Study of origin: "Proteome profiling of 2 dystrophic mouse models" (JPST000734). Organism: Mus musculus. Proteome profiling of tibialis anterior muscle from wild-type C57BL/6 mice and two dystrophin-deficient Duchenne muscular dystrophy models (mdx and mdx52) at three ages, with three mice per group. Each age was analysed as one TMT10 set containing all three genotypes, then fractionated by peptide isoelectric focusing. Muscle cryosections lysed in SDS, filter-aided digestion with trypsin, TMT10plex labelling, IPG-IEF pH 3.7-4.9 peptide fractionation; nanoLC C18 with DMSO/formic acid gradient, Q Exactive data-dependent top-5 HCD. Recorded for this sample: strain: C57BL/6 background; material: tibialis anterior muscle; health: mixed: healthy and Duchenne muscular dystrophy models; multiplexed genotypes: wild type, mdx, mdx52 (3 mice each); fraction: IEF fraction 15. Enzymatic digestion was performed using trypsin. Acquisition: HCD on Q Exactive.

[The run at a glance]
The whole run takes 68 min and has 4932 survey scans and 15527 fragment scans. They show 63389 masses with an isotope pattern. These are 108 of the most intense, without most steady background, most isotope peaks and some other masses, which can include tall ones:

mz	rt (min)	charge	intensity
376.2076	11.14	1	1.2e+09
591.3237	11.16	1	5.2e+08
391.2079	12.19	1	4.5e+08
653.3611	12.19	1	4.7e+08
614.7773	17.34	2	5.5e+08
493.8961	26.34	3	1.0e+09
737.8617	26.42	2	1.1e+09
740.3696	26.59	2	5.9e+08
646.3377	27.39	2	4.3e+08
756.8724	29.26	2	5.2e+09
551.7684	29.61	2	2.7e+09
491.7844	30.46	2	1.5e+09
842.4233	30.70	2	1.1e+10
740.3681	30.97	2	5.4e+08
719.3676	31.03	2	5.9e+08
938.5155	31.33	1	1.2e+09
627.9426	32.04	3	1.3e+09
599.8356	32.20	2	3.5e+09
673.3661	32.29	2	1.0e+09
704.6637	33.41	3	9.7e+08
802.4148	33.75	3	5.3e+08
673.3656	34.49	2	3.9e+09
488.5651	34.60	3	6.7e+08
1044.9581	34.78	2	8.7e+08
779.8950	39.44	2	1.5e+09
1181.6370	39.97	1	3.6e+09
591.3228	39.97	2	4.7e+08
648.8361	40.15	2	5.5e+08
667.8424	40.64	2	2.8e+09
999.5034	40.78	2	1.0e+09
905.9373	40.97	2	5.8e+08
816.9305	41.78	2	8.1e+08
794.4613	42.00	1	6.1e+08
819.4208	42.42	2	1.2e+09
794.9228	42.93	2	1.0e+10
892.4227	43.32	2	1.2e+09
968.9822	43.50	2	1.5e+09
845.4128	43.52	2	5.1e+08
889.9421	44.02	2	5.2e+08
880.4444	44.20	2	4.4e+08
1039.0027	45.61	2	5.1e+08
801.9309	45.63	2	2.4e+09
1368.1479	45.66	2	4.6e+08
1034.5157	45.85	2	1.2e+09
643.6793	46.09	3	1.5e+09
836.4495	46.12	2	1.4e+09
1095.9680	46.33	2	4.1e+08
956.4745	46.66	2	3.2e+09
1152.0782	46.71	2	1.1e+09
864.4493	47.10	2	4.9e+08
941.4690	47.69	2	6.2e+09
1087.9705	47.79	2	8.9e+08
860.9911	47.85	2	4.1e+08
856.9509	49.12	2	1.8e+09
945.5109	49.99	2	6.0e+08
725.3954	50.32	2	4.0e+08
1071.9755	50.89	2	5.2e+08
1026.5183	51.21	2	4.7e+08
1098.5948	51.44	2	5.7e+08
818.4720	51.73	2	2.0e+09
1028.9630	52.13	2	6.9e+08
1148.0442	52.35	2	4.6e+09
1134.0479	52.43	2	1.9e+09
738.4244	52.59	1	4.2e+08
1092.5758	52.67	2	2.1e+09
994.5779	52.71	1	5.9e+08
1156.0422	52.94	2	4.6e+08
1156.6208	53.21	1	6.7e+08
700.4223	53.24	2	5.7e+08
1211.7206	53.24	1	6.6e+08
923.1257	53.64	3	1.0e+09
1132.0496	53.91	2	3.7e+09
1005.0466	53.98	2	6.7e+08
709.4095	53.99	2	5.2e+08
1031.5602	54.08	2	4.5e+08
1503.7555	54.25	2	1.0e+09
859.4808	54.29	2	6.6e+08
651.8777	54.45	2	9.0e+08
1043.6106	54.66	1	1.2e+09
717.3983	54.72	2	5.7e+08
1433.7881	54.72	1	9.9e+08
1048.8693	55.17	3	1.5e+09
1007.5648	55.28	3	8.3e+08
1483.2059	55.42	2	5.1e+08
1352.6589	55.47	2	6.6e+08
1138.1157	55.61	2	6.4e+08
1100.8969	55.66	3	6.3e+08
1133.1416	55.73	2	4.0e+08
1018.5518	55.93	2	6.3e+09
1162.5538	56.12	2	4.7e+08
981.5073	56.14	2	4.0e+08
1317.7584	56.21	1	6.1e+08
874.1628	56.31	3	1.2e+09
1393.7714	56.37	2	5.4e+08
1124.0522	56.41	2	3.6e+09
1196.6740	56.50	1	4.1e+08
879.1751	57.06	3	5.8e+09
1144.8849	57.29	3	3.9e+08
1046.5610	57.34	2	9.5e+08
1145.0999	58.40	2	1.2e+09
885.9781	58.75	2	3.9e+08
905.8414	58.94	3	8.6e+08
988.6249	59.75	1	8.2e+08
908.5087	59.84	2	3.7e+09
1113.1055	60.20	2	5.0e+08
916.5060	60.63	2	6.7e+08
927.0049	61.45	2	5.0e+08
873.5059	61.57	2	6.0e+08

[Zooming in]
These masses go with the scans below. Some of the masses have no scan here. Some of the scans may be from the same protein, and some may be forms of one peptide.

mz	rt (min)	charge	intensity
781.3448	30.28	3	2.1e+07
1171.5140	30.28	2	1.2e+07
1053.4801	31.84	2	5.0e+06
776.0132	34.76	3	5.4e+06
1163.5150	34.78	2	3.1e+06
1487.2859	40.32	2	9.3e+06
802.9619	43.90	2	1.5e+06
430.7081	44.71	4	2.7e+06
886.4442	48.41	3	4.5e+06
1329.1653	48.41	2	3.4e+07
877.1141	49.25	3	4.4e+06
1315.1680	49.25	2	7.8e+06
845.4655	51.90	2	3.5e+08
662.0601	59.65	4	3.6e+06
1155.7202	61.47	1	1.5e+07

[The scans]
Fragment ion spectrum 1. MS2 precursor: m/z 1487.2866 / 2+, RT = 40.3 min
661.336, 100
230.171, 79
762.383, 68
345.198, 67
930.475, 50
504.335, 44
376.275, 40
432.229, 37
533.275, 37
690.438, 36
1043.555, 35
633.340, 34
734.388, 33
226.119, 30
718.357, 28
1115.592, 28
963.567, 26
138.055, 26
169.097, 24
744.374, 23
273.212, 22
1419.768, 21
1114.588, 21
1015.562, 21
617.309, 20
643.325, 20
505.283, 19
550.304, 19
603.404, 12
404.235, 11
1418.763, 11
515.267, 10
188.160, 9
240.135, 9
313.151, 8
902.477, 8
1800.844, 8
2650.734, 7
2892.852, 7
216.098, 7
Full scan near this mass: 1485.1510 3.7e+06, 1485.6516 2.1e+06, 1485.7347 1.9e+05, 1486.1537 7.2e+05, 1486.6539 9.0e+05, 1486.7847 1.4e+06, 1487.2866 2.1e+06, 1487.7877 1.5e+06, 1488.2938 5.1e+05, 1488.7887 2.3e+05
Assignments: 661.336 -> b4+; 230.171 -> whole tag; 762.383 -> b5+; 345.198 -> b1+; 930.475 -> b7+; 504.335 -> y2+; 376.275 -> y1+; 432.229 -> b2+; 533.275 -> b3+; 690.438 -> y4+; 1043.555 -> b8+; 633.340 -> a4+; 734.388 -> a5+; 226.119 -> internal-PQ; 1115.592 -> b9+ isotope; 963.567 -> y7+; 169.097 -> internal-PA; 744.374 -> b5-H2O+; 1419.768 -> y12+ isotope; 1114.588 -> b9+; 1015.562 -> a8+; 643.325 -> b4-H2O+; 505.283 -> a3+; 603.404 -> y3+; 404.235 -> a2+; 1418.763 -> y12+; 515.267 -> b3-H2O+; 240.135 -> internal-PAA; 313.151 -> internal-PQS; 902.477 -> a7+; 216.098 -> internal-QS
First choice: (tmt)-DSTQTPAIAPQSQPAATDSSVSVQK(tmt) via the M+1 peak
Assignment confidence: 0.99
From: Carnitine O-palmitoyltransferase 2, mitochondrial (Cpt2, P52825)

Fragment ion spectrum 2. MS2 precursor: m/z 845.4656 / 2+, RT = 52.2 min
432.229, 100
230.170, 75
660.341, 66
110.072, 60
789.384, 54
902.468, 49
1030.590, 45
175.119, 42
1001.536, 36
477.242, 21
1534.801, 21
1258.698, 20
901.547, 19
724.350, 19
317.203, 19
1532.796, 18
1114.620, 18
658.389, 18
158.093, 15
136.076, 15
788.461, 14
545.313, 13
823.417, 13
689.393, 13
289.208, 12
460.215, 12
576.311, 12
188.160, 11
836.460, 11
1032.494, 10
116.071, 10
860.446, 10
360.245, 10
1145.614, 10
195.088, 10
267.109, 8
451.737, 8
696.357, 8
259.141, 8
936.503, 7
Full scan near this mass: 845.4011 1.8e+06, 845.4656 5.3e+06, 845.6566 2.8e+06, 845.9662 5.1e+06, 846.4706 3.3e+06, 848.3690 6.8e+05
Assignments: 432.229 -> b2+; 230.170 -> whole tag; 660.341 -> b4+; 789.384 -> b5+; 902.468 -> b6+; 1030.590 -> y10+; 175.119 -> y1+; 1001.536 -> b7+; 477.242 -> y5+; 1258.698 -> y12+; 901.547 -> y9+; 317.203 -> b1+; 1114.620 -> b8+; 158.093 -> y1-NH3+; 788.461 -> y8+; 545.313 -> b3+; 689.393 -> y7+; 289.208 -> a1+; 460.215 -> y5-NH3+; 576.311 -> y6+; 836.460 -> precursor-H2O++; 1145.614 -> y11+; 259.141 -> y2-NH3+
First choice: (tmt)-SDIDEIVLVGGSTR
Assignment confidence: 0.99
From: Endoplasmic reticulum chaperone BiP (Hspa5, P20029)

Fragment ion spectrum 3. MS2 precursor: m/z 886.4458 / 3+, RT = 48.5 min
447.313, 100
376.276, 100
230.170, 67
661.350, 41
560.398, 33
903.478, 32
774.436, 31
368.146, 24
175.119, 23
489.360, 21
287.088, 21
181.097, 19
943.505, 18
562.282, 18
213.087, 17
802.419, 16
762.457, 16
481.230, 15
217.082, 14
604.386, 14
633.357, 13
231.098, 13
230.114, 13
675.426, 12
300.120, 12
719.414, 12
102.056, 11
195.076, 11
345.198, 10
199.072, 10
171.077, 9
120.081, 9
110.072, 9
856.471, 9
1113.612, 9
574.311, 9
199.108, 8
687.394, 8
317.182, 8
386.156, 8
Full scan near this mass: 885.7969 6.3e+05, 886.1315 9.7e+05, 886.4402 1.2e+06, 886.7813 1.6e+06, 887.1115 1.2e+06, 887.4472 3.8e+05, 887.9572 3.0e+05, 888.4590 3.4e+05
Assignments: 447.313 -> y2+; 376.276 -> y1+; 230.170 -> whole tag; 661.350 -> b3+; 560.398 -> y3+; 903.478 -> b5+; 774.436 -> b4+; 562.282 -> b2+; 213.087 -> internal-ET-H2O; 762.457 -> y5+; 217.082 -> internal-SE; 633.357 -> a3+; 231.098 -> internal-ET; 230.114 -> internal-TQ; 675.426 -> y4+; 102.056 -> E immonium; 199.072 -> internal-SE-H2O
First choice: (tmt)-W(diox)NVLETQSETSETESDIAK(tmt)
Assignment confidence: 0.90
From: Protein phosphatase 1 regulatory subunit 3A (Ppp1r3a, Q99MR9)

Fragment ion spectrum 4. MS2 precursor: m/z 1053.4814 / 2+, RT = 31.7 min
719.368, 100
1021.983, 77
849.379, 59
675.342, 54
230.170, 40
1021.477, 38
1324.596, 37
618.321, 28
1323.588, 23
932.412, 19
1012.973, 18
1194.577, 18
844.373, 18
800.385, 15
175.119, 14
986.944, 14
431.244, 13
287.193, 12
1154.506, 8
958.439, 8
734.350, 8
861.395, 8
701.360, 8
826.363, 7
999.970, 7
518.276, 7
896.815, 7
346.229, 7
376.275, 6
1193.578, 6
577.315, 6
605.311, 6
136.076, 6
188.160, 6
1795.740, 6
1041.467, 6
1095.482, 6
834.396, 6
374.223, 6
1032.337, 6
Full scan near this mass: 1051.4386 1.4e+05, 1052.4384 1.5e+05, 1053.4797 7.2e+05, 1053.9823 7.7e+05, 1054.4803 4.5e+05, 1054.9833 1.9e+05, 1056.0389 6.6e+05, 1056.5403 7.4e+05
Assignments: 719.368 -> y7+; 1021.983 -> precursor-CH4SO++ isotope; 849.379 -> b7+; 230.170 -> whole tag; 1021.477 -> precursor-CH4SO++; 1324.596 -> b11-CH4SO+ isotope; 618.321 -> y6+; 1323.588 -> b11-CH4SO+; 932.412 -> b8-CH4SO+; 175.119 -> y1+; 431.244 -> b3+; 287.193 -> b1+; 734.350 -> b6+; 701.360 -> y7-H2O+; 518.276 -> b4+; 346.229 -> a2+; 1193.578 -> y11-CH4SO+; 577.315 -> a5+; 605.311 -> b5+; 136.076 -> Y immonium; 1095.482 -> b9-CH4SO+; 834.396 -> y8+; 374.223 -> b2+
First choice: (tmt)-GSGSSEDM(ox)YLDTPTSASR
Assignment confidence: 0.99
From: Protein phosphatase 1 regulatory subunit 3A (Ppp1r3a, Q99MR9)

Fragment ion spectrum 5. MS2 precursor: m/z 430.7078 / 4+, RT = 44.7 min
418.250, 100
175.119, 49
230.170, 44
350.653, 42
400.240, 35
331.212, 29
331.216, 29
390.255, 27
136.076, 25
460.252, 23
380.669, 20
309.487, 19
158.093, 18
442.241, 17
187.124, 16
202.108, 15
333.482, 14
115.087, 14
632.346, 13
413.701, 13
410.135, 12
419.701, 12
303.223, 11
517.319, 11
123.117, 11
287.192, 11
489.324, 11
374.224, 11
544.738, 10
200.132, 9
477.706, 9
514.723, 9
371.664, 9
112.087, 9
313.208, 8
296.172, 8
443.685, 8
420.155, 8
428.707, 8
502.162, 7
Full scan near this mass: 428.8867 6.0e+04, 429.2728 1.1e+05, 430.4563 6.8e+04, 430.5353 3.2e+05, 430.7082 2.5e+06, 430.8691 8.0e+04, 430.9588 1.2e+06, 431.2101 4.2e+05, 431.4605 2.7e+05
Assignments: 418.250 -> b2+; 175.119 -> y1+; 230.170 -> whole tag; 400.240 -> b2-H2O+; 331.212 -> y3+; 331.216 -> b1+; 390.255 -> a2+; 136.076 -> Y immonium; 460.252 -> y4+; 158.093 -> y1-NH3+; 442.241 -> y4-H2O+; 632.346 -> b4+; 303.223 -> a1+; 517.319 -> b3+; 489.324 -> a3+; 544.738 -> y10++; 112.087 -> R-NH3 immonium
First choice: (tmt)-TSVDAAADYVEGVR and a calcium ion in place of two protons (+37.947 Da), position not fixed by the fragments
Assignment confidence: 0.90
From: Dihydroorotate dehydrogenase (quinone), mitochondrial (Dhodh, O35435)

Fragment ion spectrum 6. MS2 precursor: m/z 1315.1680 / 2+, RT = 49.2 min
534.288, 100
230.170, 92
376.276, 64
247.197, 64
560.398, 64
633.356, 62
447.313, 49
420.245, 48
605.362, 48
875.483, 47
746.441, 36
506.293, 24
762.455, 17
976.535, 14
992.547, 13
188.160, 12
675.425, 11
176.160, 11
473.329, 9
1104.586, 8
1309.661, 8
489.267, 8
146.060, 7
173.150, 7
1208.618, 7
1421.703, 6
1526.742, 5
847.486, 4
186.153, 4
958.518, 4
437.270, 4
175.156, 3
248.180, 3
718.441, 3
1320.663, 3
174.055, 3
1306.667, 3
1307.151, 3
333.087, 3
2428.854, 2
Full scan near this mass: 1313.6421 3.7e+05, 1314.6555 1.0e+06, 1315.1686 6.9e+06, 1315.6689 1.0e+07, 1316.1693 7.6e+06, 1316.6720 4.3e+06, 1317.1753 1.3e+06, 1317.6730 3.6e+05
Against scan 3, the neutral mass is about 27.99 Da lighter. Shared peaks include that scan's y1+, y2+, y3+, y4+ and y5+. Moved by the same mass: that scan's b2+ to 534.288, b3+ to 633.356, b4+ to 746.441, b5+ to 875.483.
Assignments: 534.288 -> b2+; 230.170 -> whole tag; 376.276 -> y1+; 560.398 -> y3+; 633.356 -> b3+; 447.313 -> y2+; 420.245 -> b1+; 605.362 -> a3+; 875.483 -> b5+; 746.441 -> b4+; 506.293 -> a2+; 762.455 -> y5+; 976.535 -> b6+; 992.547 -> y7+; 675.425 -> y4+; 1104.586 -> b7+; 1309.661 -> y10+; 1208.618 -> y9+; 1421.703 -> b10+; 847.486 -> a5+; 958.518 -> b6-H2O+; 718.441 -> a4+; 1320.663 -> b9+
First choice: (tmt)-W(kyn)NVLETQSETSETESDIAK(tmt)
Assignment confidence: 0.90
From: Protein phosphatase 1 regulatory subunit 3A (Ppp1r3a, Q99MR9)

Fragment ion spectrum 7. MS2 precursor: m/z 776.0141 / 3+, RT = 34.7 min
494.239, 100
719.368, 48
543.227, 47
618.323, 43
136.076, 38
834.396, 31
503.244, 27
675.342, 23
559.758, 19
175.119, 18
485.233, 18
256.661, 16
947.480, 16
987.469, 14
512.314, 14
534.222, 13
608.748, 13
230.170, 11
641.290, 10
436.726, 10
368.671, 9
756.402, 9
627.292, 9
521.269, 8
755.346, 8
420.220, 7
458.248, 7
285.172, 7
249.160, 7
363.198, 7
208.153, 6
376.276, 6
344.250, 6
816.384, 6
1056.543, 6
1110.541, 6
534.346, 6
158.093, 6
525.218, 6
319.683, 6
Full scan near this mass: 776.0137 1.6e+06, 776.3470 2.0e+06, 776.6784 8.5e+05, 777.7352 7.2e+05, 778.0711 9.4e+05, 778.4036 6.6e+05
Relative to scan 4, this peptide measures about 220.07 Da heavier. The peaks in common include scan 4's y1+, y6+, y7+ and y8+.
Assignments: 494.239 -> b8-H3PO4++; 719.368 -> y7+; 543.227 -> b8++; 618.323 -> y6+; 136.076 -> Y immonium; 834.396 -> y8+; 559.758 -> b9-H3PO4++; 175.119 -> y1+; 256.661 -> b3-H3PO4++; 947.480 -> y9+; 987.469 -> b8-H3PO4+; 512.314 -> b3-H3PO4+; 534.222 -> b8-H2O++; 608.748 -> b9++; 230.170 -> whole tag; 641.290 -> b10-H3PO4++; 436.726 -> b7-H3PO4++; 368.671 -> b5-H2O++; 521.269 -> y5+; 755.346 -> b12-H3PO4++; 420.220 -> y4+; 285.172 -> b4-H3PO4++; 816.384 -> y8-H2O+; 1110.541 -> y10+; 158.093 -> y1-NH3+
First choice: (tmt)-RGS(ph)GSSEDMYLDTPTSASR
Assignment confidence: 0.98
From: Protein phosphatase 1 regulatory subunit 3A (Ppp1r3a, Q99MR9)

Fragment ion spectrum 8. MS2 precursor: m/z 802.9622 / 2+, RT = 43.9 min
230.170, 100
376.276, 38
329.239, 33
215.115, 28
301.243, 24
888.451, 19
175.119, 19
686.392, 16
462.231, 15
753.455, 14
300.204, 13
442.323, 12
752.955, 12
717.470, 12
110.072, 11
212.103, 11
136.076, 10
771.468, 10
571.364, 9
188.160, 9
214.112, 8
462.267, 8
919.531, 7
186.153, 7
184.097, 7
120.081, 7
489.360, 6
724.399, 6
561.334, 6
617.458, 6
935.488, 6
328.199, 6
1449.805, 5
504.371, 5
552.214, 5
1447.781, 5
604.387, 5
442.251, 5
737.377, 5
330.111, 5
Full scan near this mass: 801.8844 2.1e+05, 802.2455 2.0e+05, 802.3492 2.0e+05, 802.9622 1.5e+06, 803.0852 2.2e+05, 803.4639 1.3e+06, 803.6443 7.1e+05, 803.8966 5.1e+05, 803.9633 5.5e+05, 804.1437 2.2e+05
Assignments: 230.170 -> whole tag; 376.276 -> y1+; 329.239 -> b1+; 301.243 -> a1+; 888.451 -> b6+; 686.392 -> b4+; 442.323 -> b2+; 717.470 -> y3+; 571.364 -> b3+; 919.531 -> y5+; 604.387 -> y2+
First choice: (tmt)-VLEDSDLK(succ)K(tmt)
Assignment confidence: 0.90
From: Endoplasmic reticulum chaperone BiP (Hspa5, P20029)

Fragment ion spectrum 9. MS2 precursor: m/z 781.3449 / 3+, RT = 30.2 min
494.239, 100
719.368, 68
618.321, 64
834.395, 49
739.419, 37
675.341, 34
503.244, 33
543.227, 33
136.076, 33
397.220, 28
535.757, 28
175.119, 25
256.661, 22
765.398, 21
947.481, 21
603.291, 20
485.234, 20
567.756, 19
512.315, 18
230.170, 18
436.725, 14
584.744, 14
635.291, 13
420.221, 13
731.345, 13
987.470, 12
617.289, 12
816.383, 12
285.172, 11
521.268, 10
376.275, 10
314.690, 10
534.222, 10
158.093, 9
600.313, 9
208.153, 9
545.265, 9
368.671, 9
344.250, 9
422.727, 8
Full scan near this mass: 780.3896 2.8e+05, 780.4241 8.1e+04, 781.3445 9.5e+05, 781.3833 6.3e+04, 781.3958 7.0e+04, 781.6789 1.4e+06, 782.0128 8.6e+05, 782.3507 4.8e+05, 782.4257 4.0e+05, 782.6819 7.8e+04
Relative to scan 7, the neutral mass is about 15.99 Da heavier. Shared peaks include scan 7's b8++, y1+, y4+, y5+, y6+, y7+, y8+ and y9+.
Assignments: 494.239 -> b8-H3PO4++; 719.368 -> y7+; 618.321 -> y6+; 834.395 -> y8+; 543.227 -> b8++; 136.076 -> Y immonium; 175.119 -> y1+; 256.661 -> b3-H3PO4++; 947.481 -> y9+; 567.756 -> b9-H3PO4++; 512.315 -> b3-H3PO4+; 230.170 -> whole tag; 436.725 -> b7-H3PO4++; 420.221 -> y4+; 987.470 -> b8-H3PO4+; 816.383 -> y8-H2O+; 285.172 -> b4-H3PO4++; 521.268 -> y5+; 534.222 -> b8-H2O++; 158.093 -> y1-NH3+; 600.313 -> y6-H2O+; 368.671 -> b5-H2O++
First choice: (tmt)-RGS(ph)GSSEDM(ox)YLDTPTSASR
Assignment confidence: 0.95
From: Protein phosphatase 1 regulatory subunit 3A (Ppp1r3a, Q99MR9)

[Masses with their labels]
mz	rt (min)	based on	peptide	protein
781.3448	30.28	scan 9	(tmt)-RGS(ph)GSSEDM(ox)YLDTPTSASR	Ppp1r3a
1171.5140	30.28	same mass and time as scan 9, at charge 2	(tmt)-RGS(ph)GSSEDM(ox)YLDTPTSASR	Ppp1r3a
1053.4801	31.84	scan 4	(tmt)-GSGSSEDM(ox)YLDTPTSASR	Ppp1r3a
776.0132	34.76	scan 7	(tmt)-RGS(ph)GSSEDMYLDTPTSASR	Ppp1r3a
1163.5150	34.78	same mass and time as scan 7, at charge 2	(tmt)-RGS(ph)GSSEDMYLDTPTSASR	Ppp1r3a
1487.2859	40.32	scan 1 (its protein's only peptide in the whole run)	(tmt)-DSTQTPAIAPQSQPAATDSSVSVQK(tmt) via the M+1 peak	Cpt2 (rests on one peptide)
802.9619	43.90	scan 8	(tmt)-VLEDSDLK(succ)K(tmt)	Hspa5
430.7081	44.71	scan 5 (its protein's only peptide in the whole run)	(tmt)-TSVDAAADYVEGVR with a calcium ion in place of two protons (+37.947 Da) (unlocalised)	Dhodh (rests on one peptide)
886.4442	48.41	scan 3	(tmt)-W(diox)NVLETQSETSETESDIAK(tmt)	Ppp1r3a
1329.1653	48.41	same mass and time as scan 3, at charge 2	(tmt)-W(diox)NVLETQSETSETESDIAK(tmt)	Ppp1r3a
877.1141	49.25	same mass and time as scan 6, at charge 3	(tmt)-W(kyn)NVLETQSETSETESDIAK(tmt)	Ppp1r3a
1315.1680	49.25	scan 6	(tmt)-W(kyn)NVLETQSETSETESDIAK(tmt)	Ppp1r3a
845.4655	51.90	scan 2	(tmt)-SDIDEIVLVGGSTR	Hspa5
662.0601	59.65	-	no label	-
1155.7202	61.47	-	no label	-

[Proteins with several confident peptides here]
- Scans 2 and 8: 2 peptides of Endoplasmic reticulum chaperone BiP (Hspa5, P20029). These scans cover residues 346-368 of its 655 residues.
- Scans 3, 4, 6, 7 and 9: 3 peptides of Protein phosphatase 1 regulatory subunit 3A (Ppp1r3a, Q99MR9). These scans cover residues 46-64 and 632-650 of its 1089 residues.